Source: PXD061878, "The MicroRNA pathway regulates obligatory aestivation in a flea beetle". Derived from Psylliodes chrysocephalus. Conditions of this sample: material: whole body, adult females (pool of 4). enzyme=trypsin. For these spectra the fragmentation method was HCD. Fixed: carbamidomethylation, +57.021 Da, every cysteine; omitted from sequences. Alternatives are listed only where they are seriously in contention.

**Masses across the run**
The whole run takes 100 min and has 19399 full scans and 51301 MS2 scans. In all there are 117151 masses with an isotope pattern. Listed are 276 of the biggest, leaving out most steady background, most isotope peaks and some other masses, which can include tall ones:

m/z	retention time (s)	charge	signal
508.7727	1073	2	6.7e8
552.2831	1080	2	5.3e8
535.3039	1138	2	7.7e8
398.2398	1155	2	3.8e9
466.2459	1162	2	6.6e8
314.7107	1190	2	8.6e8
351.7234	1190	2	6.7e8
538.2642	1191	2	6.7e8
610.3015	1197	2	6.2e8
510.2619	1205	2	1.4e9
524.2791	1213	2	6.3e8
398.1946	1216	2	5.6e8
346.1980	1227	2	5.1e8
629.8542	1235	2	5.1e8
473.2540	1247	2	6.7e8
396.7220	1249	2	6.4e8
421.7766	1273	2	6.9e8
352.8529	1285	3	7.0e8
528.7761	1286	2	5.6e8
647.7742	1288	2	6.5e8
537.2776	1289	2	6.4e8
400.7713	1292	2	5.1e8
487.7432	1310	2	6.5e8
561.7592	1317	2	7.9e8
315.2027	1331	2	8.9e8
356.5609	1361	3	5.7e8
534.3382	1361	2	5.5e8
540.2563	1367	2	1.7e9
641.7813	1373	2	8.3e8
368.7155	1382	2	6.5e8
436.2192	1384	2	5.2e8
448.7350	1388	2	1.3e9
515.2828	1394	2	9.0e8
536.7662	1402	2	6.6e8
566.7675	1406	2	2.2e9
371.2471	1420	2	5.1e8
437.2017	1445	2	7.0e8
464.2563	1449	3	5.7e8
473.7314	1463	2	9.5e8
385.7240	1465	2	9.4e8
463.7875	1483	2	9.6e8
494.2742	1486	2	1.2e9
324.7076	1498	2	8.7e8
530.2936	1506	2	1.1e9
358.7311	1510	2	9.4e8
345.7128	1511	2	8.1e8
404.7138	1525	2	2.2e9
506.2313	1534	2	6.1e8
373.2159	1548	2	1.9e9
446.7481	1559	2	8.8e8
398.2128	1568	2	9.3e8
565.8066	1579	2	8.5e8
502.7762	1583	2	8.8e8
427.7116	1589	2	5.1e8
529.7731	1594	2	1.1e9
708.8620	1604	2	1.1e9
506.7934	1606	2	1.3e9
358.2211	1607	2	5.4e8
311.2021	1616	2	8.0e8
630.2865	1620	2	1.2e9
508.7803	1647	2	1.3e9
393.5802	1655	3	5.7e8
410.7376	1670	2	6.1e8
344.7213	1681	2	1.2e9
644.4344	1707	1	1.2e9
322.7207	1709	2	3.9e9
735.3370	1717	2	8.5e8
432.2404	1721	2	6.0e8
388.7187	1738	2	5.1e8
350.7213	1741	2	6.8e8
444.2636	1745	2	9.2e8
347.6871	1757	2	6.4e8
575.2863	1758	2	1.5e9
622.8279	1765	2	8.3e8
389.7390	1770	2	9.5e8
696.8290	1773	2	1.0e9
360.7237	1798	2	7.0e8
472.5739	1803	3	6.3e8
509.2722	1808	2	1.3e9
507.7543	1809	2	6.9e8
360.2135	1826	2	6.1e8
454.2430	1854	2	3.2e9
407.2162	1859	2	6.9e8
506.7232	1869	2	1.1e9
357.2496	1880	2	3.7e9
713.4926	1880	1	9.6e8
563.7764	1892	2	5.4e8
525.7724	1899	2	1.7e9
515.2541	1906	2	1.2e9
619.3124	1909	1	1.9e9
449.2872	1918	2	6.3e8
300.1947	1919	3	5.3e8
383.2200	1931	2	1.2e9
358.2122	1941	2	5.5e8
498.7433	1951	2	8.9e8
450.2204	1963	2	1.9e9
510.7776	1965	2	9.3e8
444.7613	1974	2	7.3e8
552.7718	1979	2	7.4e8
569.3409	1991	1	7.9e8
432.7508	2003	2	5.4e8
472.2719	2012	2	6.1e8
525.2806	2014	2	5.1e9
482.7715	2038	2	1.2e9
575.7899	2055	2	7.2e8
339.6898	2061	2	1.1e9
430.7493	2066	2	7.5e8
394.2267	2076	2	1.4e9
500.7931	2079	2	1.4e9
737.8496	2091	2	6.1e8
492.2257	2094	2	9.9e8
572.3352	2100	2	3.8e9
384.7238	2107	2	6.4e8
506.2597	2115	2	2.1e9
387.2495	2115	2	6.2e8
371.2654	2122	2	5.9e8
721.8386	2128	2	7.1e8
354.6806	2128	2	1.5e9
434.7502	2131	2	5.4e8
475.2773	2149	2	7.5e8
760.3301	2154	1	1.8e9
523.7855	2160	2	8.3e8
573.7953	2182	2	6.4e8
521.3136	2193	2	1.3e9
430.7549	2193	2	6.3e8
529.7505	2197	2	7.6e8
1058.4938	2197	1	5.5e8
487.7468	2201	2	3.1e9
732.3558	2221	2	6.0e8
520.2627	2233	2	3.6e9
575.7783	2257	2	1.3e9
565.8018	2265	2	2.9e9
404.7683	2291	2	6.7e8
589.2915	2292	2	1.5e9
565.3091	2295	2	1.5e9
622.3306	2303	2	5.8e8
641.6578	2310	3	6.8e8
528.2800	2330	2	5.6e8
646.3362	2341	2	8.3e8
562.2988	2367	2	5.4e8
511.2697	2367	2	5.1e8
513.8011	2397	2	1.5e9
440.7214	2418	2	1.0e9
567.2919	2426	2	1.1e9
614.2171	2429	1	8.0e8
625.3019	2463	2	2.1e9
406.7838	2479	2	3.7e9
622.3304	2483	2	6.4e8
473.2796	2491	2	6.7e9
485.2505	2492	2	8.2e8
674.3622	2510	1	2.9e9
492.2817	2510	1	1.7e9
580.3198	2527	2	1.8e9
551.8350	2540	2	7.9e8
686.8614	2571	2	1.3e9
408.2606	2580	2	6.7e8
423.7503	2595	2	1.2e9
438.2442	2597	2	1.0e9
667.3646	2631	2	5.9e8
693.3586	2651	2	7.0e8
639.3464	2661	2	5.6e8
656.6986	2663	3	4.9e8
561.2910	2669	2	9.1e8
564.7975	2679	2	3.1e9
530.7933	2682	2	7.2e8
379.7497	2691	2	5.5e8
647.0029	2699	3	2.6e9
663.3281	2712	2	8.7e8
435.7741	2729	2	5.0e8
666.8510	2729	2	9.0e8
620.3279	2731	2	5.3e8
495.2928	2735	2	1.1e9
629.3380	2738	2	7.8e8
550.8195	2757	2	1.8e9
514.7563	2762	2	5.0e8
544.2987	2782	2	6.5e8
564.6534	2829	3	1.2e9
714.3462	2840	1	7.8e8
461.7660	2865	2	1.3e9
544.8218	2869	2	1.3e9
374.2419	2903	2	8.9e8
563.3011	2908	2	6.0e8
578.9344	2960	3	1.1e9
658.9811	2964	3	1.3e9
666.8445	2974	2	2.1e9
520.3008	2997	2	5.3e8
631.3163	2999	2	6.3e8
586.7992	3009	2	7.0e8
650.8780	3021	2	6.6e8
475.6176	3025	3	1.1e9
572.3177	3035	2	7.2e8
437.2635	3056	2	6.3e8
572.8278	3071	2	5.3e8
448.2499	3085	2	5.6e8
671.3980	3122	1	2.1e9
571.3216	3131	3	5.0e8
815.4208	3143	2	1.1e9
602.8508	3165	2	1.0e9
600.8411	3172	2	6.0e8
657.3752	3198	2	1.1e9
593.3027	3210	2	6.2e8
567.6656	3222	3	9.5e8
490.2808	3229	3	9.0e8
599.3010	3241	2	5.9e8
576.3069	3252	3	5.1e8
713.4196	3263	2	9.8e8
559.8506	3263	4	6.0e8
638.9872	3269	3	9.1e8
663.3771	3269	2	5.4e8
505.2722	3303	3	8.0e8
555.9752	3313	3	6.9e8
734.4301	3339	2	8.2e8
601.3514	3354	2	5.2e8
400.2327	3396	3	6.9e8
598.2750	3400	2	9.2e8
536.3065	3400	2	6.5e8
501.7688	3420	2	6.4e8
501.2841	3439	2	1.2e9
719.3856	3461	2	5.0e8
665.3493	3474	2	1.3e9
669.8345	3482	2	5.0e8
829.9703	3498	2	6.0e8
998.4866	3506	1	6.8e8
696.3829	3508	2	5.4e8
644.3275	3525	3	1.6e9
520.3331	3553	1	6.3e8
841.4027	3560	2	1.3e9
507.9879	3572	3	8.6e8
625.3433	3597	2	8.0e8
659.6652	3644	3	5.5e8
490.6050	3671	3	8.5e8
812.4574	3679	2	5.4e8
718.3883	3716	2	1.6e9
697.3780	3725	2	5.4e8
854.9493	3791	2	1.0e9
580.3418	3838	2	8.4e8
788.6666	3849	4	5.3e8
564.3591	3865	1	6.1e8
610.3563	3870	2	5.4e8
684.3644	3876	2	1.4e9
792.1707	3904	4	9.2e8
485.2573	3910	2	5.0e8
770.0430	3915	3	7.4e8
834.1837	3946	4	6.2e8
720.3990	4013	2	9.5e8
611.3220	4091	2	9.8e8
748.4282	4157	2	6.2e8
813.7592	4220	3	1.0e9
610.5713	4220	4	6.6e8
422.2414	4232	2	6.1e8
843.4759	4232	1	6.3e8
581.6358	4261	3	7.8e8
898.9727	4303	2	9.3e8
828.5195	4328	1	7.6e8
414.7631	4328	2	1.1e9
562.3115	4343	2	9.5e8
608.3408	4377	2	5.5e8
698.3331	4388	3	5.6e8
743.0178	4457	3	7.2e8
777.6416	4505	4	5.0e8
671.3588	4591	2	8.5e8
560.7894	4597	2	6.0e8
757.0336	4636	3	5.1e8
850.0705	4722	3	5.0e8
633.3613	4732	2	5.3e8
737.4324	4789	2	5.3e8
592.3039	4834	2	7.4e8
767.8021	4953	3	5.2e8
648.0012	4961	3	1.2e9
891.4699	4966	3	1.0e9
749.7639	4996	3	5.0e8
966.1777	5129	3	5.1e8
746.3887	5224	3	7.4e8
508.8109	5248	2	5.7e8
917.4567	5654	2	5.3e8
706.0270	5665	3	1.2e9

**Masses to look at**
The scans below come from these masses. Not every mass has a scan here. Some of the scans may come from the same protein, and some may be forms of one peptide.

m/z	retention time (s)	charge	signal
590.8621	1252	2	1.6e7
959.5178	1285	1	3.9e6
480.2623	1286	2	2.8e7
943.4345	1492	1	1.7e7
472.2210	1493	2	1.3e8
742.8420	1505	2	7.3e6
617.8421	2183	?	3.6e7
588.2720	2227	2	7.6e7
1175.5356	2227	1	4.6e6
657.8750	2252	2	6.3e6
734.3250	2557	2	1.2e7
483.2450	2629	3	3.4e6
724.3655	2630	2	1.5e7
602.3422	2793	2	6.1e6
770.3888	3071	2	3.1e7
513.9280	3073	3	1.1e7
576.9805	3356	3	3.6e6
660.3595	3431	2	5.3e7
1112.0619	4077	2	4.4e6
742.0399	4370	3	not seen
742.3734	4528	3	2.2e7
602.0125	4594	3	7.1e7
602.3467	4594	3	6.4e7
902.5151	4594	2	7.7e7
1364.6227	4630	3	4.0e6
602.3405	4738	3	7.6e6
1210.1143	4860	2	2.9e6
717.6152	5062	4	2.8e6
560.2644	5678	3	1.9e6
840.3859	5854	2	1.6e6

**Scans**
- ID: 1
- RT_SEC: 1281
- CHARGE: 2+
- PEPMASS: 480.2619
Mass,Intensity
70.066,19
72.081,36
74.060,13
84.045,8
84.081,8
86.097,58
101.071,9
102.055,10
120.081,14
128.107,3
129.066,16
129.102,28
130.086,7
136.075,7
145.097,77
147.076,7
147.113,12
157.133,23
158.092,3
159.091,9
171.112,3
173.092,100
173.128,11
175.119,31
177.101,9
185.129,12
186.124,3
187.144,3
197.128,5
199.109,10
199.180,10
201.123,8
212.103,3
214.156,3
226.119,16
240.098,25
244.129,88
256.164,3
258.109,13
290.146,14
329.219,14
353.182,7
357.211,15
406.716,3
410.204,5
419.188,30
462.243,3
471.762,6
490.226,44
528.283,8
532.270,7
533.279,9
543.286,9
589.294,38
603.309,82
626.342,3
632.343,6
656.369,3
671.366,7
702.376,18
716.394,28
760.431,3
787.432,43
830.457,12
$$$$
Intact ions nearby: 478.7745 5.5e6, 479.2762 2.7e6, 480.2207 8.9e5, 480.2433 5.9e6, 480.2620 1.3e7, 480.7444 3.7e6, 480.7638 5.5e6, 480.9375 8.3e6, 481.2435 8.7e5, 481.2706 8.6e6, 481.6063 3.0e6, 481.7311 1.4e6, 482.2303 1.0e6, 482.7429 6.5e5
Labelled peaks: {"175.12": "y_1 +R", "290.15": "y_2 +D", "419.19": "y_3 +E", "490.23": "y_4 +A", "603.31": "y_5 +L", "716.39": "y_6 +I", "787.43": "y_7 +A", "173.09": "b_2 +TA", "244.13": "b_3 +A", "357.21": "b_4 +I", "158.09": "y_1-NH3", "226.12": "b_3-H2O", "74.06": "a_1", "145.10": "a_2", "329.22": "a_4", "157.13": "internal AI-CO", "185.13": "internal AI", "256.16": "internal AAI", "84.05": "Imm-E-H2O", "86.10": "Imm-L/I", "102.06": "Imm-E"}
Candidate: TAAILAEDR
How sure: very high, 99%
Source protein: Uncharacterized protein (PSYICH_LOCUS332, A0A9P0CEX9)

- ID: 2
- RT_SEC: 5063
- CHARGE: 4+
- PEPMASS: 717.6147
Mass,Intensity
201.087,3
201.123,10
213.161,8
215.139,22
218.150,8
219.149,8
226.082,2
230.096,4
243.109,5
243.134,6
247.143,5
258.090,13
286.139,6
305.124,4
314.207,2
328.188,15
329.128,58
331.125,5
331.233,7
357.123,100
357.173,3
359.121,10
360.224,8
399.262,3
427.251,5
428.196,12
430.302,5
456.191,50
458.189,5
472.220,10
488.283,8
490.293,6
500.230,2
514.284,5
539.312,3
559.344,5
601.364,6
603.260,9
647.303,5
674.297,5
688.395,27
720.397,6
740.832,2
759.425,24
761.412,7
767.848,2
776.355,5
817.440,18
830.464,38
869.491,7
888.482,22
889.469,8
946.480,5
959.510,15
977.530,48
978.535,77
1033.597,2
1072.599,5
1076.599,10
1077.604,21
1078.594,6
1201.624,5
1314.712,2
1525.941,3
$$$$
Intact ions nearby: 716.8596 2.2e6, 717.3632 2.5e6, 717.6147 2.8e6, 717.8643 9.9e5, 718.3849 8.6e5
Labelled peaks: {"360.22": "y_3 +NVK", "488.28": "y_4 +Q", "601.36": "y_5 +L", "688.40": "y_6 +S", "817.44": "y_7 +E", "888.48": "y_8 +A", "959.51": "y_9 +A", "1072.60": "y_10 +L", "1201.62": "y_11 +E", "1314.71": "y_12 +I", "213.16": "b_2 +LV", "328.19": "b_3 +D", "427.25": "b_4 +V", "514.28": "b_5 +S"}
Candidate: LVDVSYGGENGFNQAIELAAESLQNVK via the M+2 peak
How sure: very high, 98%
Source protein: Eukaryotic peptide chain release factor subunit 1 (PSYICH_LOCUS9178, A0A9P0CZV7)

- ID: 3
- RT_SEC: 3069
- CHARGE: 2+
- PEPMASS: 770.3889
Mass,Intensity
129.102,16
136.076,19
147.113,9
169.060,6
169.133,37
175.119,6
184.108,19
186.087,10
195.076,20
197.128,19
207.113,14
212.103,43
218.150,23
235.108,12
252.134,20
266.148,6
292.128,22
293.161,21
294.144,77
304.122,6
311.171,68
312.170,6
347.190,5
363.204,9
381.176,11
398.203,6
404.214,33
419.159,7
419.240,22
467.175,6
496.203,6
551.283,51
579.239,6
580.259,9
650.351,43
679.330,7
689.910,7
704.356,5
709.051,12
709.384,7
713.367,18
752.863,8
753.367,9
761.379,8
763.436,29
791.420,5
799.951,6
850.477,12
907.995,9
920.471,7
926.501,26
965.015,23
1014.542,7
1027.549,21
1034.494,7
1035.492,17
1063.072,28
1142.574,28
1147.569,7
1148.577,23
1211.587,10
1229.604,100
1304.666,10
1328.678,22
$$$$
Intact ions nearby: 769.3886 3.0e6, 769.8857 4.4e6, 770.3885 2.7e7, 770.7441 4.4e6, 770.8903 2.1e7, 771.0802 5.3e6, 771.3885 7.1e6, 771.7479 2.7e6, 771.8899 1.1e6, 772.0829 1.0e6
Labelled peaks: {"147.11": "y_1 +K", "218.15": "y_2 +A", "347.19": "y_3 +E", "404.21": "y_4 +G", "551.28": "y_5 +F", "650.35": "y_6 +V", "763.44": "y_7 +I", "926.50": "y_8 +Y", "1027.55": "y_9 +T", "1142.57": "y_10 +D", "1229.60": "y_11 +S", "1328.68": "y_12 +V", "713.37": "y_13++ +P", "212.10": "b_2 +NP", "311.17": "b_3 +V", "398.20": "b_4 +S", "129.10": "y_1-H2O", "1211.59": "y_11-H2O", "704.36": "y_13-H2O++", "195.08": "b_2-NH3", "293.16": "b_3-H2O", "294.14": "b_3-NH3", "381.18": "b_4-NH3", "496.20": "b_5-NH3", "184.11": "a_2", "761.38": "precursor-H2O++", "169.13": "internal PV-CO", "197.13": "internal PV", "467.18": "internal SDTY", "136.08": "Imm-Y"}
Candidate: NPVSDTYIVFGEAK
How sure: very high, 99%
Source protein: NAC-A/B domain-containing protein (PSYICH_LOCUS14894, A0A9P0D4W3)

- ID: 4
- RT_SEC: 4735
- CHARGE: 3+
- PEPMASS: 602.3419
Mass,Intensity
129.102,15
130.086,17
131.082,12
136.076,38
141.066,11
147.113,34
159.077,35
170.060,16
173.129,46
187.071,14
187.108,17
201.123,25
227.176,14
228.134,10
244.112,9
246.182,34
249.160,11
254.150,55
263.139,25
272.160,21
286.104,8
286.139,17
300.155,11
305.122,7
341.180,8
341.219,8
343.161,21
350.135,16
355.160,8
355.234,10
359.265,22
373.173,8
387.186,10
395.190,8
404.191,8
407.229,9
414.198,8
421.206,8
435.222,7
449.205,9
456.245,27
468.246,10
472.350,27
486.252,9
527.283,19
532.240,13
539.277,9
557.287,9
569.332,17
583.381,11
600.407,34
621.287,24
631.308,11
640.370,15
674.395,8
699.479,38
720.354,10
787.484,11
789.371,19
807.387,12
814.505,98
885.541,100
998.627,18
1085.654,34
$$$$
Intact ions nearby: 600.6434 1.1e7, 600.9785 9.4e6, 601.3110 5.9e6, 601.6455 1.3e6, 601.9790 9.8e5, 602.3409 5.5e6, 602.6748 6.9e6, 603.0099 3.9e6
Labelled peaks: {"147.11": "y_1 +K", "246.18": "y_2 +V", "359.27": "y_3 +L", "472.35": "y_4 +L", "600.41": "y_5 +Q", "699.48": "y_6 +V", "814.51": "y_7 +D", "885.54": "y_8 +A", "998.63": "y_9 +L", "1085.65": "y_10 +S", "159.08": "b_2 +AS", "272.16": "b_3 +L", "435.22": "b_4 +Y", "621.29": "b_6 +N[Deamidated]A", "720.35": "b_7 +V", "807.39": "b_8 +S", "129.10": "y_1-H2O", "130.09": "y_1-NH3", "583.38": "y_5-NH3", "141.07": "b_2-H2O", "254.15": "b_3-H2O", "532.24": "b_5-H2O", "789.37": "b_8-H2O", "131.08": "a_2", "407.23": "a_4", "173.13": "internal SL-CO", "187.07": "internal N[Deamidated]A", "187.11": "internal VS", "201.12": "internal SL", "227.18": "internal LL", "228.13": "internal VQ", "286.14": "internal N[Deamidated]AV", "300.16": "internal LAD", "341.22": "internal VQL", "343.16": "internal DVQ", "350.14": "internal YN[Deamidated]A", "355.23": "internal QLL", "373.17": "internal N[Deamidated]AVS", "387.19": "internal SLAD", "414.20": "internal ADVQ", "449.21": "internal YN[Deamidated]AV", "456.25": "internal DVQL", "136.08": "Imm-Y"}
Candidate: ASLYN[Deamidated]AVSLADVQLLVK
How sure: high, 95%
Source protein: phosphoserine transaminase (PSYICH_LOCUS8318, A0A9P0G9T0)

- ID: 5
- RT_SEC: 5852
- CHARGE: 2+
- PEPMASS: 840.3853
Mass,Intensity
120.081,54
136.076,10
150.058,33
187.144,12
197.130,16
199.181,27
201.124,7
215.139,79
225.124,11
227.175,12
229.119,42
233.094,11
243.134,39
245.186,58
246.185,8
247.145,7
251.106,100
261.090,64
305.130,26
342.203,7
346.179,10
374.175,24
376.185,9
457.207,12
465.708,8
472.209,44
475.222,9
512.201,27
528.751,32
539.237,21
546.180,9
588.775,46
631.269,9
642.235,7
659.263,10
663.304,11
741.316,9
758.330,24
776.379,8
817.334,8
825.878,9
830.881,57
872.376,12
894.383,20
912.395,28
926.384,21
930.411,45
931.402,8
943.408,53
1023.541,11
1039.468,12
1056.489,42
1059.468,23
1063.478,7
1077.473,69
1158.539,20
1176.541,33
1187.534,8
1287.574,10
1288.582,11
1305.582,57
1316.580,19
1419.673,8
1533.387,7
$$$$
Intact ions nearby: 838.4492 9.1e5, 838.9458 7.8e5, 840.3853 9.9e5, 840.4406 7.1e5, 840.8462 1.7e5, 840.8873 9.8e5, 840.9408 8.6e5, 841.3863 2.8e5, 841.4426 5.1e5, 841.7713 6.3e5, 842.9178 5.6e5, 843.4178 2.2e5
Labelled peaks: {"150.06": "y_1 +M", "251.11": "y_2 +T", "546.18": "b_5", "659.26": "b_6 +I", "758.33": "b_7 +V", "872.38": "b_8 +N", "943.41": "b_9 +A", "1056.49": "b_10 +I", "1187.53": "b_11 +M", "1316.58": "b_12 +E", "233.09": "y_2-H2O", "346.18": "y_3-H2O", "475.22": "y_4-H2O", "642.24": "b_6-NH3", "926.38": "b_9-NH3", "1039.47": "b_10-NH3", "631.27": "a_6", "1288.58": "a_12", "374.18": "internal IME"}
Candidate: NN[Deamidated]SNDIVNAIMELTM
How sure: low, 55%
Also possible: NNSN[Deamidated]DIVNAIMELTM (very low, 35%); N[Deamidated]NSNDIVNAIMELTM (very low, 5%)
Positional isomers that this scan does not fully resolve.
Source protein: NAC-A/B domain-containing protein (PSYICH_LOCUS14894, A0A9P0D4W3)

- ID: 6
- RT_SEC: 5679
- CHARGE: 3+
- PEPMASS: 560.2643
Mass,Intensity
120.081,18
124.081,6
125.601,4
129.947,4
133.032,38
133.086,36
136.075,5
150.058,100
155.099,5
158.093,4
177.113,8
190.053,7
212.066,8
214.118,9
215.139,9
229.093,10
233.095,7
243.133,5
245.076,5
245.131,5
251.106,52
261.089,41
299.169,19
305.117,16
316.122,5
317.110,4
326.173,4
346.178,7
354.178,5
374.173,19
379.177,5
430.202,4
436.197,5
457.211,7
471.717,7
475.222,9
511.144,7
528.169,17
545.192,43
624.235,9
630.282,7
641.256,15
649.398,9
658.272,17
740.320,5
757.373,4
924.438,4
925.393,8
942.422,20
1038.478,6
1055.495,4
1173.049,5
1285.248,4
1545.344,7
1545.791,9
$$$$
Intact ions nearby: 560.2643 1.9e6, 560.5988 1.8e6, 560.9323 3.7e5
Labelled peaks: {"150.06": "y_1 +M", "251.11": "y_2 +T", "229.09": "b_2 +NN", "316.12": "b_3 +S", "545.19": "b_5 +ND", "658.27": "b_6 +I", "942.42": "b_9 +VNA", "1055.50": "b_10 +I", "233.10": "y_2-H2O", "346.18": "y_3-H2O", "475.22": "y_4-H2O", "212.07": "b_2-NH3", "528.17": "b_5-NH3", "641.26": "b_6-NH3", "740.32": "b_7-NH3", "925.39": "b_9-NH3", "1038.48": "b_10-NH3", "630.28": "a_6", "214.12": "internal VN", "215.14": "internal LT", "243.13": "internal EL", "245.13": "internal IM", "261.09": "internal ME", "299.17": "internal NAI", "317.11": "internal SND", "374.17": "internal IME"}
Candidate: NNSNDIVNAIMELTM
How sure: very high, 99%
Source protein: NAC-A/B domain-containing protein (PSYICH_LOCUS14894, A0A9P0D4W3)

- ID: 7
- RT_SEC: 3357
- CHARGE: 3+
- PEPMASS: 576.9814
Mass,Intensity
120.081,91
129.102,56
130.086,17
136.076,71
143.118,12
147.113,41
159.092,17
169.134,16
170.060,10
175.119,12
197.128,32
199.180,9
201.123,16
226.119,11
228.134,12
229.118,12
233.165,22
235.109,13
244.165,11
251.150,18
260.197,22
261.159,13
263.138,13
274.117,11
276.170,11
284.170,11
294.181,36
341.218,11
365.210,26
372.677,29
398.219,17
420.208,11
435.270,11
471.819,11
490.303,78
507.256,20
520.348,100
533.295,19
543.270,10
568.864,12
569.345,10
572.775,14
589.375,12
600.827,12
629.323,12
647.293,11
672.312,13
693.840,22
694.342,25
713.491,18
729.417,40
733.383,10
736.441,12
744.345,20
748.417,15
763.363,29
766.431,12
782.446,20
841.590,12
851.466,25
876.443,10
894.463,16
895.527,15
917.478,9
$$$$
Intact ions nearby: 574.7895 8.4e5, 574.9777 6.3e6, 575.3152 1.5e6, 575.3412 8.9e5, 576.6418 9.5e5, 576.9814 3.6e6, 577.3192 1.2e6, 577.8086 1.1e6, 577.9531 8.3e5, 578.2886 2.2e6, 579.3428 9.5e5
Labelled peaks: {"147.11": "y_1 +K", "420.21": "y_4 +SAD", "533.30": "y_5 +I", "729.42": "y_7 +PV", "365.21": "y_7++", "251.15": "b_2 +IH", "398.22": "b_3 +F", "766.43": "b_7", "129.10": "y_1-H2O", "130.09": "y_1-NH3", "782.45": "y_8-H2O", "748.42": "b_7-H2O", "120.08": "Imm-F", "136.08": "Imm-Y"}
Candidate: IHFPLASYAPVISADK
How sure: high, 90%
Source protein: Tubulin alpha chain (PSYICH_LOCUS1692, A0A9P0G739)

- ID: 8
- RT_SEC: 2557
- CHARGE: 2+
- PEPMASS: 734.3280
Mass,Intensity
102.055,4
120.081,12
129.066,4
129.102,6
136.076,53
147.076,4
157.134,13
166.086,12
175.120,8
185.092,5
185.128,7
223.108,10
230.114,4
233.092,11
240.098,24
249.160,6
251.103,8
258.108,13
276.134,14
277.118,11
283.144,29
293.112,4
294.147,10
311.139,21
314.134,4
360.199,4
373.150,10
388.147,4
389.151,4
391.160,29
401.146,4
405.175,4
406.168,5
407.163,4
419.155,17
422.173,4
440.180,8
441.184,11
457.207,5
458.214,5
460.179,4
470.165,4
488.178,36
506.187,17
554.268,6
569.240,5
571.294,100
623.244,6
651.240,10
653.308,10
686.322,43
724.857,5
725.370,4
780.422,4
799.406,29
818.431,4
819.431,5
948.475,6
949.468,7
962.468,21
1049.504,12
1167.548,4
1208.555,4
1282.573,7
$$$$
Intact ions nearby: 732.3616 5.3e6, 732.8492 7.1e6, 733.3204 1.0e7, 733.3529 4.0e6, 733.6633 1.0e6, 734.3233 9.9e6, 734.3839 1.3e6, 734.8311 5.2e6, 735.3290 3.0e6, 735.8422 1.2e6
Labelled peaks: {"175.12": "y_1 +R", "360.20": "y_3 +GQ", "571.29": "y_5 +PN", "686.32": "y_6 +D", "799.41": "y_7 +I", "962.47": "y_8 +Y", "1049.50": "y_9 +S", "419.16": "b_4", "506.19": "b_5 +S", "554.27": "y_5-NH3", "1282.57": "y_11-NH3", "401.15": "b_4-H2O", "488.18": "b_5-H2O", "651.24": "b_6-H2O", "391.16": "a_4", "223.11": "internal SY-CO", "233.09": "internal SY-H2O", "251.10": "internal SY", "136.08": "Imm-Y"}
Candidate: [Gln->pyro-Glu]-QGSYSYIDPNGQR
How sure: very high, 99%
Source protein: Uncharacterized protein (PSYICH_LOCUS332, A0A9P0CEX9)

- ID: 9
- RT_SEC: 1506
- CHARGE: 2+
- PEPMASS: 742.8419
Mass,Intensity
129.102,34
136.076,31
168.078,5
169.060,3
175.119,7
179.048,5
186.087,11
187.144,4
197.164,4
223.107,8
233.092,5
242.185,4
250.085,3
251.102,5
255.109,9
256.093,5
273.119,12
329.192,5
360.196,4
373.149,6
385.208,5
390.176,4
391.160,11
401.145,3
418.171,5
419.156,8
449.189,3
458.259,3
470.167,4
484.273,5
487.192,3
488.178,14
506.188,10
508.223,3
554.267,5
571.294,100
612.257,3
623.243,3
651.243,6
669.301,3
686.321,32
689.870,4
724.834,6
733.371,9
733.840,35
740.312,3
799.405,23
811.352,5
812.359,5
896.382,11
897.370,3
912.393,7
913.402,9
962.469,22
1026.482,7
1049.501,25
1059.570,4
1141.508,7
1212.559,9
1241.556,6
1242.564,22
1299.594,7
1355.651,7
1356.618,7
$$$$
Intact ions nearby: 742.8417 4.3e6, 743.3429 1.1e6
Against scan 8, this peptide measures about 17.03 Da heavier. Shared peaks include scan 8's y_1, y_3, y_5, y_6, y_7, y_8 and y_9.
Labelled peaks: {"175.12": "y_1 +R", "360.20": "y_3 +GQ", "571.29": "y_5 +PN", "686.32": "y_6 +D", "799.41": "y_7 +I", "962.47": "y_8 +Y", "1049.50": "y_9 +S", "1212.56": "y_10 +Y", "1299.59": "y_11 +S", "1356.62": "y_12 +G", "186.09": "b_2 +QG", "273.12": "b_3 +S", "554.27": "y_5-NH3", "669.30": "y_6-NH3", "168.08": "b_2-H2O", "169.06": "b_2-NH3", "255.11": "b_3-H2O", "256.09": "b_3-NH3", "418.17": "b_4-H2O", "419.16": "b_4-NH3", "506.19": "b_5-NH3", "896.38": "b_8-H2O", "897.37": "b_8-NH3", "733.84": "precursor-H2O++", "223.11": "internal SY-CO", "233.09": "internal SY-H2O", "251.10": "internal SY", "136.08": "Imm-Y"}
Candidate: QGSYSYIDPNGQR
How sure: very high, 99%
Source protein: Uncharacterized protein (PSYICH_LOCUS332, A0A9P0CEX9)
Probable second peptide in the scan: KITDLTAQYGCGR/2 at m/z 741.87, with b_2 242.19, y_4 449.19, b_4 458.26, y_5 612.26, y_6 740.31, y_7 811.35, y_8 912.39, y_11 1241.56

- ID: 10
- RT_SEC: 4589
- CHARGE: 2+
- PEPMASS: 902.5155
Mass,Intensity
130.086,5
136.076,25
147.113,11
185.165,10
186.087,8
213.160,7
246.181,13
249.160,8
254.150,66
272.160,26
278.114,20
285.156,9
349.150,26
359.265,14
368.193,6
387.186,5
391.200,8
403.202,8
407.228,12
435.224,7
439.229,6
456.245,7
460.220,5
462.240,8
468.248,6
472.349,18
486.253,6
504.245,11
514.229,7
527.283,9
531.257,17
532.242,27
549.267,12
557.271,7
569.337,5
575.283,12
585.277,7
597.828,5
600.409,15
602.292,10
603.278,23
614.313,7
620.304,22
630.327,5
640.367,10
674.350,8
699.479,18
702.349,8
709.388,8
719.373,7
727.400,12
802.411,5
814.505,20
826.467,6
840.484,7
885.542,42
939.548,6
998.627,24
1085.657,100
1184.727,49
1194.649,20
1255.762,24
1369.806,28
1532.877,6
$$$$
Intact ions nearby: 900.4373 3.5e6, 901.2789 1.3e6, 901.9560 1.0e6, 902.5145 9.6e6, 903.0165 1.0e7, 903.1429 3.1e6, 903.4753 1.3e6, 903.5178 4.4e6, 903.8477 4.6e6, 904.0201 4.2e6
Against scan 4, the neutral mass is about 0.99 Da lighter. Shared peaks include that scan's y_3, y_4, y_5, y_6, y_7, y_8, y_9 and y_10. Shifted by that mass: scan 4's b_6 to 620.30, b_7 to 719.37.
Labelled peaks: {"147.11": "y_1 +K", "246.18": "y_2 +V", "359.27": "y_3 +L", "472.35": "y_4 +L", "600.41": "y_5 +Q", "699.48": "y_6 +V", "814.51": "y_7 +D", "885.54": "y_8 +A", "998.63": "y_9 +L", "1085.66": "y_10 +S", "1184.73": "y_11 +V", "1255.76": "y_12 +A", "1369.81": "y_13 +N", "1532.88": "y_14 +Y", "272.16": "b_3 +ASL", "435.22": "b_4 +Y", "549.27": "b_5 +N", "620.30": "b_6 +A", "719.37": "b_7 +V", "130.09": "y_1-NH3", "254.15": "b_3-H2O", "531.26": "b_5-H2O", "532.24": "b_5-NH3", "602.29": "b_6-H2O", "603.28": "b_6-NH3", "702.35": "b_7-NH3", "407.23": "a_4", "185.17": "internal LV-CO", "186.09": "internal NA", "213.16": "internal LV", "278.11": "internal YN", "285.16": "internal NAV", "349.15": "internal YNA", "387.19": "internal SLAD", "391.20": "internal LYN", "456.25": "internal DVQL", "136.08": "Imm-Y"}
Candidate: ASLYNAVSLADVQLLVK
How sure: very high, 99%
Source protein: phosphoserine transaminase (PSYICH_LOCUS8318, A0A9P0G9T0)

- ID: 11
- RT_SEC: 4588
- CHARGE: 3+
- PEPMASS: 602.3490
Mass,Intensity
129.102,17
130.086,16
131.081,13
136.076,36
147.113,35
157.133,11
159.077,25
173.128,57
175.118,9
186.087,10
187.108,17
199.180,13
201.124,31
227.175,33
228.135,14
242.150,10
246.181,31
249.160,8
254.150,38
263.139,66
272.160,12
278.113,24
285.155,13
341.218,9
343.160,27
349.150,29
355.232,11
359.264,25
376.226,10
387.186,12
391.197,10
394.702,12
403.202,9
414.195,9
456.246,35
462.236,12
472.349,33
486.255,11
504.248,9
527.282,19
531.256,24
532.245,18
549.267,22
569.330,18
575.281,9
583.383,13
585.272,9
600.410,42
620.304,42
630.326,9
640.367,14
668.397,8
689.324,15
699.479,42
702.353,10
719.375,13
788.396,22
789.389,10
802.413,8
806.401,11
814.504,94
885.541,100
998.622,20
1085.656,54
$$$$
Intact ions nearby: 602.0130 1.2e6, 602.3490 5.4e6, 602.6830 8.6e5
Labelled peaks: {"147.11": "y_1 +K", "246.18": "y_2 +V", "359.26": "y_3 +L", "472.35": "y_4 +L", "600.41": "y_5 +Q", "699.48": "y_6 +V", "814.50": "y_7 +D", "885.54": "y_8 +A", "998.62": "y_9 +L", "1085.66": "y_10 +S", "159.08": "b_2 +AS", "272.16": "b_3 +L", "549.27": "b_5 +YN", "620.30": "b_6 +A", "719.38": "b_7 +V", "806.40": "b_8 +S", "129.10": "y_1-H2O", "130.09": "y_1-NH3", "583.38": "y_5-NH3", "254.15": "b_3-H2O", "531.26": "b_5-H2O", "532.25": "b_5-NH3", "702.35": "b_7-NH3", "788.40": "b_8-H2O", "131.08": "a_2", "173.13": "internal SL-CO", "186.09": "internal NA", "187.11": "internal VS", "199.18": "internal LL-CO", "201.12": "internal SL", "227.18": "internal LL", "228.14": "internal VQ", "242.15": "internal QL", "278.11": "internal YN", "285.16": "internal NAV", "341.22": "internal VQL", "343.16": "internal DVQ", "349.15": "internal YNA", "355.23": "internal QLL", "387.19": "internal SLAD", "391.20": "internal LYN", "414.20": "internal ADVQ", "456.25": "internal DVQL", "462.24": "internal LYNA", "136.08": "Imm-Y"}
Candidate: ASLYNAVSLADVQLLVK via the M+1 peak
How sure: very high, 99%
Source protein: phosphoserine transaminase (PSYICH_LOCUS8318, A0A9P0G9T0)

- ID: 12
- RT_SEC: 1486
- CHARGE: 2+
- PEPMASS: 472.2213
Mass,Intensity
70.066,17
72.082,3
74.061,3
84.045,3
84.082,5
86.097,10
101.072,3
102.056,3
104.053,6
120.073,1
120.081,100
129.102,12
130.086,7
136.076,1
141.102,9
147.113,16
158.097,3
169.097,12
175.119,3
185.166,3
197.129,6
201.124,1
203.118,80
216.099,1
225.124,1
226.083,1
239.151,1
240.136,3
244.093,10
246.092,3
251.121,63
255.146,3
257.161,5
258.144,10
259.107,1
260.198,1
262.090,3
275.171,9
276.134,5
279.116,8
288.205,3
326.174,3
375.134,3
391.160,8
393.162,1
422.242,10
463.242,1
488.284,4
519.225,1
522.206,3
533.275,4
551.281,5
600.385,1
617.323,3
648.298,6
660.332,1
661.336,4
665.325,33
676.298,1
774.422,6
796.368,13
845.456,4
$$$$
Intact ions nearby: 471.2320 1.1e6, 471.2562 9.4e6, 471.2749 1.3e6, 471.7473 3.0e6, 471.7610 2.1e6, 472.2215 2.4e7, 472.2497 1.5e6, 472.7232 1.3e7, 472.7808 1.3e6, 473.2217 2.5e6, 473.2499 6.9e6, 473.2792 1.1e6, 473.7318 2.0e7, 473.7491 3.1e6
Labelled peaks: {"147.11": "y_1 +K", "275.17": "y_2 +Q", "422.24": "y_3 +F", "551.28": "y_4 +E", "665.33": "y_5 +N", "796.37": "y_6 +M", "279.12": "b_2 +FM", "393.16": "b_3 +N", "522.21": "b_4 +E", "129.10": "y_1-H2O", "130.09": "y_1-NH3", "257.16": "y_2-H2O", "258.14": "y_2-NH3", "533.28": "y_4-H2O", "648.30": "y_5-NH3", "251.12": "a_2", "216.10": "internal NE-CO", "226.08": "internal NE-H2O", "244.09": "internal NE", "246.09": "internal MN", "276.13": "internal FQ", "375.13": "internal MNE", "391.16": "internal NEF", "84.05": "Imm-E-H2O", "84.08": "Imm-K-NH3", "101.07": "Imm-Q", "102.06": "Imm-E", "104.05": "Imm-M", "120.08": "Imm-F"}
Candidate: FMNEFQK
How sure: very high, 99%
Source protein: phosphoserine transaminase (PSYICH_LOCUS8318, A0A9P0G9T0)

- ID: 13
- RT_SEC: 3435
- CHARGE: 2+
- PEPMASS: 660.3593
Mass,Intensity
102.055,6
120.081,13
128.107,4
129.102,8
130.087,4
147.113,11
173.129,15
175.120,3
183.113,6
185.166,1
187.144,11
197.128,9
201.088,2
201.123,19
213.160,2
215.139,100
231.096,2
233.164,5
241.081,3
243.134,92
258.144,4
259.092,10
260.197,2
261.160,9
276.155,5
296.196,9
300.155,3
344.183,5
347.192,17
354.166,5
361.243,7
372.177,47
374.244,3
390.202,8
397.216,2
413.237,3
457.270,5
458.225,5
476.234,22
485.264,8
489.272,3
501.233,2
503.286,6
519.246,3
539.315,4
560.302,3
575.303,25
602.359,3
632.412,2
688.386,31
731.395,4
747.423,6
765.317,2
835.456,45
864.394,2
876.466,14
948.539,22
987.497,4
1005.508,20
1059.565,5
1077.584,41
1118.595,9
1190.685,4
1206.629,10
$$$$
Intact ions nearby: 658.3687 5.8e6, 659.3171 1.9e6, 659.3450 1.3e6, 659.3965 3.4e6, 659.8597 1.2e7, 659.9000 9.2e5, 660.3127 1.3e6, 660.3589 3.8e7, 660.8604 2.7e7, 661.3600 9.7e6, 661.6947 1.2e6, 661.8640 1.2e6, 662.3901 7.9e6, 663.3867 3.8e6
Labelled peaks: {"147.11": "y_1 +K", "276.16": "y_2 +E", "347.19": "y_3 +A", "476.23": "y_4 +E", "575.30": "y_5 +V", "688.39": "y_6 +L", "835.46": "y_7 +F", "948.54": "y_8 +L", "1077.58": "y_9 +E", "1206.63": "y_10 +E", "243.13": "b_2 +LE", "372.18": "b_3 +E", "485.26": "b_4 +L", "129.10": "y_1-H2O", "130.09": "y_1-NH3", "258.14": "y_2-H2O", "458.23": "y_4-H2O", "1059.57": "y_9-H2O", "354.17": "b_3-H2O", "215.14": "a_2", "344.18": "a_3", "185.17": "internal LV-CO", "201.09": "internal EA", "213.16": "internal LV", "231.10": "internal EE-CO", "233.16": "internal LF-CO", "241.08": "internal EE-H2O", "259.09": "internal EE", "261.16": "internal LF", "300.16": "internal VEA", "374.24": "internal LFL", "390.20": "internal ELF", "413.24": "internal LVEA", "489.27": "internal FLVE", "503.29": "internal ELFL", "519.25": "internal EELF", "102.06": "Imm-E", "120.08": "Imm-F"}
Candidate: LEELFLVEAEK
How sure: very high, 99%
Source protein: phosphoserine transaminase (PSYICH_LOCUS8318, A0A9P0G9T0)

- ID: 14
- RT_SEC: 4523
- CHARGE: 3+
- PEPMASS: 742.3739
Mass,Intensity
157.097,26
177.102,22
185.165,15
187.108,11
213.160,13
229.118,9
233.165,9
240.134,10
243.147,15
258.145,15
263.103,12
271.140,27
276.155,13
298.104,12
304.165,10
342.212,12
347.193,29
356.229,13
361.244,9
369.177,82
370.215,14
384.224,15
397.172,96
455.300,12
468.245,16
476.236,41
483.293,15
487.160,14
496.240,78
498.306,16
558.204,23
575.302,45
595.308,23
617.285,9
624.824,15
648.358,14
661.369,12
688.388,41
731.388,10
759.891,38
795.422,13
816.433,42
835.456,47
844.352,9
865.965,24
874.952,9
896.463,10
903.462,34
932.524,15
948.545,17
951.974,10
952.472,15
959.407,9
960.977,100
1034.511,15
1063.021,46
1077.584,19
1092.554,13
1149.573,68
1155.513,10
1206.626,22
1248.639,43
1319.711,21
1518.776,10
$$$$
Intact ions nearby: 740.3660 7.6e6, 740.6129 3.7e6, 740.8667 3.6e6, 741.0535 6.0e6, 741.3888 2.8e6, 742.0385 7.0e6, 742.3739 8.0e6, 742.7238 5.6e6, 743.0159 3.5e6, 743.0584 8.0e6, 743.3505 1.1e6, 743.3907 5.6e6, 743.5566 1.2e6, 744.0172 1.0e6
Labelled peaks: {"276.16": "y_2 +EK", "347.19": "y_3 +A", "476.24": "y_4 +E", "575.30": "y_5 +V", "688.39": "y_6 +L", "835.46": "y_7 +F", "948.55": "y_8 +L", "1077.58": "y_9 +E", "1206.63": "y_10 +E", "1319.71": "y_11 +L", "903.46": "y_16++", "960.98": "y_17++ +N[Deamidated]", "1034.51": "y_18++ +F", "1063.02": "y_19++ +G", "157.10": "b_2 +VG", "304.17": "b_3 +F", "258.15": "y_2-H2O", "595.31": "y_10-NH3++", "951.97": "y_17-H2O++", "952.47": "y_17-NH3++"}
Candidate: VGFN[Deamidated]GGDEKLEELFLVEAEK via the M+1 peak
How sure: high, 90%
Source protein: phosphoserine transaminase (PSYICH_LOCUS8318, A0A9P0G9T0)

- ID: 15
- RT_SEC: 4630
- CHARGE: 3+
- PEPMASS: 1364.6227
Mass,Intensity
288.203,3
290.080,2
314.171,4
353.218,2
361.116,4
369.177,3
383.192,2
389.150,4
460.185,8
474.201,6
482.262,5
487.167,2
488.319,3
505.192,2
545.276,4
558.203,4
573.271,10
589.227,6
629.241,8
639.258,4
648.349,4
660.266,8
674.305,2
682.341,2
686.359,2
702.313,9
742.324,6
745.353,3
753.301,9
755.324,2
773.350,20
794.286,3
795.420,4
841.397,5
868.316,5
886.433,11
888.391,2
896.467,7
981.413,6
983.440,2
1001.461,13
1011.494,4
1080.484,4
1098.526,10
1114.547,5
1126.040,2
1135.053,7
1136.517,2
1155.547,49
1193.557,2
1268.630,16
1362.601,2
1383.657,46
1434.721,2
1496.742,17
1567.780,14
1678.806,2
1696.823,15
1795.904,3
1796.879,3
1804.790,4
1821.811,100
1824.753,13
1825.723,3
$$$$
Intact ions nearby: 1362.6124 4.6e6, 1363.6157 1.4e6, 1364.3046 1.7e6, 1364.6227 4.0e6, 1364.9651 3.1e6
Labelled peaks: nothing assigned
Candidate: unidentified

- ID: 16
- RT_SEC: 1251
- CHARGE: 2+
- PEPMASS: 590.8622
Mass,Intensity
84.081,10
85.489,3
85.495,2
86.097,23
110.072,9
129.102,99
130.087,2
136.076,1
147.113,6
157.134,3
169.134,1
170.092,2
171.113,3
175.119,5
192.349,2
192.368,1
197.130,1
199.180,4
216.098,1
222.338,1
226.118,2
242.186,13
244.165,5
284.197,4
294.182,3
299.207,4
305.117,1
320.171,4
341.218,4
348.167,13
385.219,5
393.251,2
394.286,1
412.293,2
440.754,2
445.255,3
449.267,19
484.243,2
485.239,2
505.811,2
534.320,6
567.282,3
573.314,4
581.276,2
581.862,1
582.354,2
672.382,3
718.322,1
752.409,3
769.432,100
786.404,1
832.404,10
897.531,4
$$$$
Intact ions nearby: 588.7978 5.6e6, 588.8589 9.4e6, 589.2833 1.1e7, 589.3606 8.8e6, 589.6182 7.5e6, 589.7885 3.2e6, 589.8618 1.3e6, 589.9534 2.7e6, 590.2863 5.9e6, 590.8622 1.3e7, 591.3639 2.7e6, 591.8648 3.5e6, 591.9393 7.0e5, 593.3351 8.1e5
Labelled peaks: {"175.12": "y_1 +R", "445.26": "y_4 +GVN", "573.31": "y_5 +Q", "672.38": "y_6 +V", "769.43": "y_7 +P", "385.22": "y_7++", "897.53": "y_8 +K", "449.27": "y_8++", "505.81": "y_9++ +L", "534.32": "y_10++ +G", "171.11": "b_2 +LG", "284.20": "b_3 +L", "412.29": "b_4 +K", "752.41": "y_7-NH3", "440.75": "y_8-NH3++", "394.29": "b_4-H2O", "581.86": "precursor-H2O++", "582.35": "precursor-NH3++", "169.13": "internal PV-CO", "197.13": "internal PV", "242.19": "internal LK", "299.21": "internal GLK", "84.08": "Imm-K-NH3", "86.10": "Imm-L/I"}
Candidate: LGLKPVQGVNR
How sure: very high, 99%
Source protein: NAC-A/B domain-containing protein (PSYICH_LOCUS14894, A0A9P0D4W3)

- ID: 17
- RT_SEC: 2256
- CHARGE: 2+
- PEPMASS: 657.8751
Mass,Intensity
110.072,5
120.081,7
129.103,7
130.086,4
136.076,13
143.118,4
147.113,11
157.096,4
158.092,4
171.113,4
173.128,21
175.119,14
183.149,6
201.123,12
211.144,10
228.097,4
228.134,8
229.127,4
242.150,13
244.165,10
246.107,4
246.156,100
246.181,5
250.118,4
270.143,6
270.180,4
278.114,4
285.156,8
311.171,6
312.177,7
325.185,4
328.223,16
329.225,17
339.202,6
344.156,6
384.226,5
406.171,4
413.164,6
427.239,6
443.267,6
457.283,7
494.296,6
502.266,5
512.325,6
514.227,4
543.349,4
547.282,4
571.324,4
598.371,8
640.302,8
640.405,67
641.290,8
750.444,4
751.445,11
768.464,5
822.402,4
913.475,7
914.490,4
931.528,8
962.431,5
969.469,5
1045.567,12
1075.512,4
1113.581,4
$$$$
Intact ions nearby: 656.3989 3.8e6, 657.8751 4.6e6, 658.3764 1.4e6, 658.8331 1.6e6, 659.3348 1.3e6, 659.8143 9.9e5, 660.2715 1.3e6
Labelled peaks: {"147.11": "y_1 +K", "246.18": "y_2 +V", "543.35": "y_5 +PTV", "640.41": "y_6 +P", "768.46": "y_7 +Q", "931.53": "y_8 +Y", "1045.57": "y_9 +N", "157.10": "b_2 +VG", "270.18": "b_3 +I", "384.23": "b_4 +N", "547.28": "b_5 +Y", "130.09": "y_1-NH3", "328.22": "y_3-NH3", "750.44": "y_7-H2O", "751.45": "y_7-NH3", "914.49": "y_8-NH3", "571.32": "y_10-NH3++", "129.10": "a_2", "285.16": "internal GIN", "406.17": "internal NYQ", "494.30": "internal PPTVV", "136.08": "Imm-Y"}
Candidate: VGINYQPPTVVK
How sure: very high, 99%
Source protein: Tubulin alpha chain (PSYICH_LOCUS1692, A0A9P0G739)

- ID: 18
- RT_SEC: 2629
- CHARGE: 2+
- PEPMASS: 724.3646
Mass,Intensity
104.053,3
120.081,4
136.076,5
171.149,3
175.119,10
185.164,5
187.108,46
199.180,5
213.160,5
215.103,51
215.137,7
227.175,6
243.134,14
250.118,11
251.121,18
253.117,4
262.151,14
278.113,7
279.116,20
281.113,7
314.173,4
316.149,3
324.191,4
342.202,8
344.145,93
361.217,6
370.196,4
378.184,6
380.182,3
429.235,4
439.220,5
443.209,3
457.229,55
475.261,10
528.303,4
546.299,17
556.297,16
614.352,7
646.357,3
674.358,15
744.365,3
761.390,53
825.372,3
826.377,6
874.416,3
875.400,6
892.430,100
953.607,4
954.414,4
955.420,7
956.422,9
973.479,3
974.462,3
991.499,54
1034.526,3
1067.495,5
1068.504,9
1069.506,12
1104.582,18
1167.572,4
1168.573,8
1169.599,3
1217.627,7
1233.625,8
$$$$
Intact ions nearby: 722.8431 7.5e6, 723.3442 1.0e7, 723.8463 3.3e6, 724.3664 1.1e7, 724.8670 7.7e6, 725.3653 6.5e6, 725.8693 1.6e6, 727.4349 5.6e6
Labelled peaks: {"175.12": "y_1 +R", "262.15": "y_2 +S", "361.22": "y_3 +V", "475.26": "y_4 +N", "546.30": "y_5 +A", "674.36": "y_6 +Q", "761.39": "y_7 +S", "892.43": "y_8 +M", "991.50": "y_9 +V", "1104.58": "y_10 +L", "1233.63": "y_11 +E", "215.10": "b_2 +DV", "344.15": "b_3 +E", "457.23": "b_4 +L", "556.30": "b_5 +V", "744.37": "y_7-NH3", "874.42": "y_8-H2O", "875.40": "y_8-NH3", "439.22": "b_4-H2O", "1069.51": "b_10-H2O", "1168.57": "b_11-H2O", "187.11": "a_2", "316.15": "a_3", "429.24": "a_4", "528.30": "a_5", "185.16": "internal LV-CO", "213.16": "internal LV", "215.14": "internal EL-CO", "243.13": "internal EL", "324.19": "internal VEL-H2O", "342.20": "internal VEL", "104.05": "Imm-M"}
Candidate: DVELVMSQANVSR
How sure: very high, 99%
Source protein: NAC-A/B domain-containing protein (PSYICH_LOCUS14894, A0A9P0D4W3)

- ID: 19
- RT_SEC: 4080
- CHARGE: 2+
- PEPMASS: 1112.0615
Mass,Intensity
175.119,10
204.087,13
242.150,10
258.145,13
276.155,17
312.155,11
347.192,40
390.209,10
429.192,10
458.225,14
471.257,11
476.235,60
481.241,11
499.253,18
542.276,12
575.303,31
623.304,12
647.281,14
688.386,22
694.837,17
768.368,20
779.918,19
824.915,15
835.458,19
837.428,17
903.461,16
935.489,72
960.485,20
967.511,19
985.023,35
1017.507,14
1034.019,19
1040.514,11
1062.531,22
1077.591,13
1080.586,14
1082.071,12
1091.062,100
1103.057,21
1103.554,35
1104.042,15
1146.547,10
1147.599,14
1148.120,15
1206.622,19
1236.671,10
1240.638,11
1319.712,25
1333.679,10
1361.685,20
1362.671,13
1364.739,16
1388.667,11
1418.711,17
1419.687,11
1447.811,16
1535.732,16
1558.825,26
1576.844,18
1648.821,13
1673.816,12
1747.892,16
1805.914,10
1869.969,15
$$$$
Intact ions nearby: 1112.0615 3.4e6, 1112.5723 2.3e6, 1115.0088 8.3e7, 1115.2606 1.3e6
Relative to scan 13, this peptide measures about 903.40 Da heavier. The peaks in common include scan 13's y_2, y_3, y_4, y_5, y_6, y_7, y_9 and y_10. Moved by the same mass: scan 13's b_2 to 1146.55 (b_11 here), b_4 to 1388.67 (b_13 here).
Labelled peaks: {"276.16": "y_2 +EK", "347.19": "y_3 +A", "476.24": "y_4 +E", "575.30": "y_5 +V", "688.39": "y_6 +L", "835.46": "y_7 +F", "1077.59": "y_9 +EL", "1206.62": "y_10 +E", "1319.71": "y_11 +L", "1447.81": "y_12 +K", "1576.84": "y_13 +E", "1805.91": "y_16 +GGD", "903.46": "y_16++", "960.49": "y_17++ +N", "1034.02": "y_18++ +F", "1062.53": "y_19++ +G", "647.28": "b_7", "1017.51": "b_10 +EKL", "1146.55": "b_11 +E", "1388.67": "b_13 +EL", "694.84": "b_13++", "1535.73": "b_14 +F", "768.37": "b_14++", "1648.82": "b_15 +L", "824.92": "b_15++", "1747.89": "b_16 +V", "258.15": "y_2-H2O", "458.23": "y_4-H2O", "1558.83": "y_13-H2O", "779.92": "y_13-H2O++", "837.43": "y_14-H2O++", "1103.06": "precursor-H2O++", "1103.55": "precursor-NH3++"}
Candidate: VGFNGGDEKLEELFLVEAEK
How sure: very high, 99%
Source protein: phosphoserine transaminase (PSYICH_LOCUS8318, A0A9P0G9T0)
Probable second peptide in the scan: GALEGALGGQWIPDVPVDGHGAGVIGGGIVGHGSAR/3 at m/z 1111.91, with y_1 175.12, b_3 242.15, y_4 390.21, b_6 499.25, y_11 967.51, b_11 1040.51, y_12 1080.59, y_16 1364.74, y_21 1869.97

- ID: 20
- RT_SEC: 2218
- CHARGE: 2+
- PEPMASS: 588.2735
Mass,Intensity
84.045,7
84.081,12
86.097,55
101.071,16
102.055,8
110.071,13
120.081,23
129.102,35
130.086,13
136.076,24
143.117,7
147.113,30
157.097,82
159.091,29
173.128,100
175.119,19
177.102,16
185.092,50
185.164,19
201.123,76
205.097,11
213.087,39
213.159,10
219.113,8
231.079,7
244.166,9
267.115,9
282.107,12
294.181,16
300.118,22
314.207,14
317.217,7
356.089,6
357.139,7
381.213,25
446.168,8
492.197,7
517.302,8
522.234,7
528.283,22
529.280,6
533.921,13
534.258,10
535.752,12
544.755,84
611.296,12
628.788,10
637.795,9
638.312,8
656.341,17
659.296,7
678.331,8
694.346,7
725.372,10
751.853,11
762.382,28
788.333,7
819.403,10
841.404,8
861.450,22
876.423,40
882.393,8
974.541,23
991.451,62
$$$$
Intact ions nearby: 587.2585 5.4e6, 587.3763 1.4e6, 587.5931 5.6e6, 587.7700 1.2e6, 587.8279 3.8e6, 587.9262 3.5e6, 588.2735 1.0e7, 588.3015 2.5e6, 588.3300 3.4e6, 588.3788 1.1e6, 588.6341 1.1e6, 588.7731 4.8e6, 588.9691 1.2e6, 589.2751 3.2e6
Labelled peaks: {"147.11": "y_1 +K", "294.18": "y_2 +F", "381.21": "y_3 +S", "528.28": "y_4 +F", "656.34": "y_5 +Q", "819.40": "y_6 +Y", "876.42": "y_7 +G", "991.45": "y_8 +D", "544.76": "y_9++ +P", "185.09": "b_2 +SP", "300.12": "b_3 +D", "357.14": "b_4 +G", "129.10": "y_1-H2O", "130.09": "y_1-NH3", "535.75": "y_9-H2O++", "282.11": "b_3-H2O", "157.10": "a_2", "213.09": "internal PD", "84.05": "Imm-Q-NH3", "84.08": "Imm-K-NH3", "101.07": "Imm-Q", "120.08": "Imm-F", "136.08": "Imm-Y"}
Candidate: SPDGYQFSFK
How sure: very high, 99%
Source protein: Uncharacterized protein (PSYICH_LOCUS332, A0A9P0CEX9)

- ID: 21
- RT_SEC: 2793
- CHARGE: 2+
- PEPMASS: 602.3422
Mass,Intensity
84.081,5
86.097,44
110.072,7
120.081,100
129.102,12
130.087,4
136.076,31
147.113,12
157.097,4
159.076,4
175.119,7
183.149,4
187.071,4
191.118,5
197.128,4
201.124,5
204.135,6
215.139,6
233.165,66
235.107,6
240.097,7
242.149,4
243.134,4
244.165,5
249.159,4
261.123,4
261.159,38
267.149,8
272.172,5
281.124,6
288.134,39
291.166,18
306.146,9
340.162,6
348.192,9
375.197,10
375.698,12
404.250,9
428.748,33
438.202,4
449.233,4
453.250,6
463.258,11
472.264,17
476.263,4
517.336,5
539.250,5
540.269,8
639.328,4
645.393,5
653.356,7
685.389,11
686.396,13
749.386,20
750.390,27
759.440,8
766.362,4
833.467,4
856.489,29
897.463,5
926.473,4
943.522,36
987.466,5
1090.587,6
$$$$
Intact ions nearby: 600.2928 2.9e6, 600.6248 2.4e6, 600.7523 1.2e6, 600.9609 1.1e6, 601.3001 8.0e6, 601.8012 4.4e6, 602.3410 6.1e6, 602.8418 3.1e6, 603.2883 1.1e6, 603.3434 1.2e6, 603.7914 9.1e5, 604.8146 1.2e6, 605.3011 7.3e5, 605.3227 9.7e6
Labelled peaks: {"147.11": "y_1 +K", "204.14": "y_2 +G", "291.17": "y_3 +S", "404.25": "y_4 +I", "517.34": "y_5 +L", "645.39": "y_6 +Q", "759.44": "y_7 +N", "856.49": "y_8 +P", "428.75": "y_8++", "943.52": "y_9 +S", "472.26": "y_9++", "1090.59": "y_10 +F", "261.16": "b_2 +LF", "348.19": "b_3 +S", "129.10": "y_1-H2O", "130.09": "y_1-NH3", "463.26": "y_9-H2O++", "233.17": "a_2", "201.12": "internal IS", "235.11": "internal FS", "242.15": "internal QL", "340.16": "internal PNQ", "84.08": "Imm-K-NH3", "86.10": "Imm-L/I", "120.08": "Imm-F"}
Candidate: LFSPNQLISGK
How sure: very high, 99%
Source protein: Tubulin alpha chain (PSYICH_LOCUS1692, A0A9P0G739)
Probable second peptide in the scan: GTFFPLTGM[Oxidation]SK/2 at m/z 601.30, with b_2 159.08, b_3 306.15, y_4 438.20, y_5 539.25, y_7 749.39

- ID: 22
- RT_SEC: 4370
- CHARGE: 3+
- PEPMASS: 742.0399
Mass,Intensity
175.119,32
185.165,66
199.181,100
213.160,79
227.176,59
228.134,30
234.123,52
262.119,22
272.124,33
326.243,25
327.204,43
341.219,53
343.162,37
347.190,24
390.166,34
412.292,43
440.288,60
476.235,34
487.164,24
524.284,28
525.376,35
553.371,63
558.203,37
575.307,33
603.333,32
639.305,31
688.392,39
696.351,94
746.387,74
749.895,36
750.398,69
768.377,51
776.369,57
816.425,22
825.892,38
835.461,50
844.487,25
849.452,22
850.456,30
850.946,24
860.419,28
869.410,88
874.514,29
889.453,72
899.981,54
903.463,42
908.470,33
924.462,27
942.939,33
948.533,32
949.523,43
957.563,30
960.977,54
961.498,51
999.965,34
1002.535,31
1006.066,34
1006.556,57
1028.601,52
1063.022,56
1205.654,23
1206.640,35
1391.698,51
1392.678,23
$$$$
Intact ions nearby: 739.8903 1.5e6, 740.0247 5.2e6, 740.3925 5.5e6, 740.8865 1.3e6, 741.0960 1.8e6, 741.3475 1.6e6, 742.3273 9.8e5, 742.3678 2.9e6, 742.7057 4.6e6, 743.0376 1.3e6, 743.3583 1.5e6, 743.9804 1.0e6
Compared with scan 19, the neutral mass is about 0.99 Da heavier. Recurring here: that scan's y_3, y_4, y_5, y_6, y_7, y_10 and y_16++. Moved by the same mass, divided by the ion's charge: scan 19's y_17++ to 960.98, y_19++ to 1063.02.
Labelled peaks: {"347.19": "y_3 +AEK", "476.24": "y_4 +E", "575.31": "y_5 +V", "688.39": "y_6 +L", "835.46": "y_7 +F", "948.53": "y_8 +L", "1206.64": "y_10 +EE", "903.46": "y_16++", "960.98": "y_17++ +N[Deamidated]", "1063.02": "y_19++ +GF"}
Candidate: VGFN[Deamidated]GGDEKLEELFLVEAEK
How sure: high, 90%
Source protein: phosphoserine transaminase (PSYICH_LOCUS8318, A0A9P0G9T0)

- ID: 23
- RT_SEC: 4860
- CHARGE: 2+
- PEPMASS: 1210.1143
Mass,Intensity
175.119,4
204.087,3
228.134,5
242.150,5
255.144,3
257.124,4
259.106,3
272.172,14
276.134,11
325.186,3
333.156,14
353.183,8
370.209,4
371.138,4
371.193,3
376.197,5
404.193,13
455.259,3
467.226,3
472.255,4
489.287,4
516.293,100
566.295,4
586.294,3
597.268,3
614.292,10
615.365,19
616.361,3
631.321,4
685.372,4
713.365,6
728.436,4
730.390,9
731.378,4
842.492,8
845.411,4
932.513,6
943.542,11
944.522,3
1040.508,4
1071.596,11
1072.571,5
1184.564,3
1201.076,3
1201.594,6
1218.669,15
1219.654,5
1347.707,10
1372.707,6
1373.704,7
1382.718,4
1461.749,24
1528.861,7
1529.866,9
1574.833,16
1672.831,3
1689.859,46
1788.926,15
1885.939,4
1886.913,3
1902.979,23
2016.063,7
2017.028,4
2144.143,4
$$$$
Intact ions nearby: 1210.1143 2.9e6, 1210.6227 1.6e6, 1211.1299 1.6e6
Labelled peaks: {"175.12": "y_1 +R", "272.17": "y_2 +P", "516.29": "y_4 +PF", "615.37": "y_5 +V", "842.49": "y_7 +NL", "943.54": "y_8 +T", "1071.60": "y_9 +Q", "1218.67": "y_10 +F", "1347.71": "y_11 +E", "1461.75": "y_12 +N", "731.38": "y_12++", "1574.83": "y_13 +L", "1689.86": "y_14 +D", "1788.93": "y_15 +V", "1902.98": "y_16 +N", "2016.06": "y_17 +L", "1072.57": "y_19++ +GA", "276.13": "b_2 +FQ", "333.16": "b_3 +G", "404.19": "b_4 +A", "631.32": "b_6 +LN", "730.39": "b_7 +V", "845.41": "b_8 +D", "1201.59": "b_11 +LNE", "255.14": "y_2-NH3", "1672.83": "y_14-NH3", "259.11": "b_2-NH3", "614.29": "b_6-NH3", "713.37": "b_7-NH3", "1184.56": "b_11-NH3", "1885.94": "b_17-H2O", "1886.91": "b_17-NH3", "376.20": "a_4", "228.13": "internal LN", "242.15": "internal GAL", "257.12": "internal QGA", "370.21": "internal QGAL"}
Candidate: FQGALNVDLNEFQTNLVPFPR
How sure: high, 90%
Source protein: Tubulin alpha chain (PSYICH_LOCUS1692, A0A9P0G739)

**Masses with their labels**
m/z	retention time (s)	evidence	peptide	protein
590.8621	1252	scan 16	LGLKPVQGVNR	NAC-A/B domain-containing protein (A0A9P0D4W3)
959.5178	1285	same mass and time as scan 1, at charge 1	TAAILAEDR	Uncharacterized protein (A0A9P0CEX9)
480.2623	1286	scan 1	TAAILAEDR	Uncharacterized protein (A0A9P0CEX9)
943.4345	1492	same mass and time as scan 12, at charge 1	FMNEFQK	phosphoserine transaminase (A0A9P0G9T0)
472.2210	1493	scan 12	FMNEFQK	phosphoserine transaminase (A0A9P0G9T0)
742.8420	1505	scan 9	QGSYSYIDPNGQR	Uncharacterized protein (A0A9P0CEX9)
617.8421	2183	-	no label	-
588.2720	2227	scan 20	SPDGYQFSFK	Uncharacterized protein (A0A9P0CEX9)
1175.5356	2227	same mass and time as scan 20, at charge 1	SPDGYQFSFK	Uncharacterized protein (A0A9P0CEX9)
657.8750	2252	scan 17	VGINYQPPTVVK	Tubulin alpha chain (A0A9P0G739)
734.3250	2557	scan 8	[Gln->pyro-Glu]-QGSYSYIDPNGQR	Uncharacterized protein (A0A9P0CEX9)
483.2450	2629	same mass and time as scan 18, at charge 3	DVELVMSQANVSR	NAC-A/B domain-containing protein (A0A9P0D4W3)
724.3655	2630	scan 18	DVELVMSQANVSR	NAC-A/B domain-containing protein (A0A9P0D4W3)
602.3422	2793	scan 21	LFSPNQLISGK	Tubulin alpha chain (A0A9P0G739)
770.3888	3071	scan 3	NPVSDTYIVFGEAK	NAC-A/B domain-containing protein (A0A9P0D4W3)
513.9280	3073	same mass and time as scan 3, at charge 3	NPVSDTYIVFGEAK	NAC-A/B domain-containing protein (A0A9P0D4W3)
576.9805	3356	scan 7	IHFPLASYAPVISADK	Tubulin alpha chain (A0A9P0G739)
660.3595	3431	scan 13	LEELFLVEAEK	phosphoserine transaminase (A0A9P0G9T0)
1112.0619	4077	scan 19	VGFNGGDEKLEELFLVEAEK	phosphoserine transaminase (A0A9P0G9T0)
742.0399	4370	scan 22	VGFN[Deamidated]GGDEKLEELFLVEAEK	phosphoserine transaminase (A0A9P0G9T0)
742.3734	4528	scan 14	VGFN[Deamidated]GGDEKLEELFLVEAEK via the M+1 peak	phosphoserine transaminase (A0A9P0G9T0)
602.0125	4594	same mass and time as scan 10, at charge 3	ASLYNAVSLADVQLLVK	phosphoserine transaminase (A0A9P0G9T0)
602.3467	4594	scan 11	ASLYNAVSLADVQLLVK via the M+1 peak	phosphoserine transaminase (A0A9P0G9T0)
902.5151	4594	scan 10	ASLYNAVSLADVQLLVK	phosphoserine transaminase (A0A9P0G9T0)
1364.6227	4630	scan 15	no label	-
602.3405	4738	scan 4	ASLYN[Deamidated]AVSLADVQLLVK	phosphoserine transaminase (A0A9P0G9T0)
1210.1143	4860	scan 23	FQGALNVDLNEFQTNLVPFPR	Tubulin alpha chain (A0A9P0G739)
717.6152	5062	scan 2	LVDVSYGGENGFNQAIELAAESLQNVK via the M+2 peak	Eukaryotic peptide chain release factor subunit 1 (A0A9P0CZV7)
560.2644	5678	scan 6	NNSNDIVNAIMELTM	NAC-A/B domain-containing protein (A0A9P0D4W3)
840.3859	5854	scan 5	NN[Deamidated]SNDIVNAIMELTM (site uncertain)	NAC-A/B domain-containing protein (A0A9P0D4W3)

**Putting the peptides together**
- Scans 1, 8, 9 and 20: 3 peptides of Uncharacterized protein (PSYICH_LOCUS332, A0A9P0CEX9). These scans cover residues 25-33, 64-76 and 194-203 of its 205 residues.
- Scans 3, 5, 6, 16 and 18: 4 peptides of NAC-A/B domain-containing protein (PSYICH_LOCUS14894, A0A9P0D4W3). These scans cover residues 80-90, 111-124, 179-191 and 200-214 of its 214 residues.
- Scans 4, 10, 11, 12, 13, 14, 19 and 22: 4 peptides of phosphoserine transaminase (PSYICH_LOCUS8318, A0A9P0G9T0). These scans cover residues 305-324 and 341-364 of its 369 residues.
- Scans 7, 17, 21 and 23: 4 peptides of Tubulin alpha chain (PSYICH_LOCUS1692, A0A9P0G739). These scans cover residues 82-92, 240-276 and 349-360 of its 439 residues.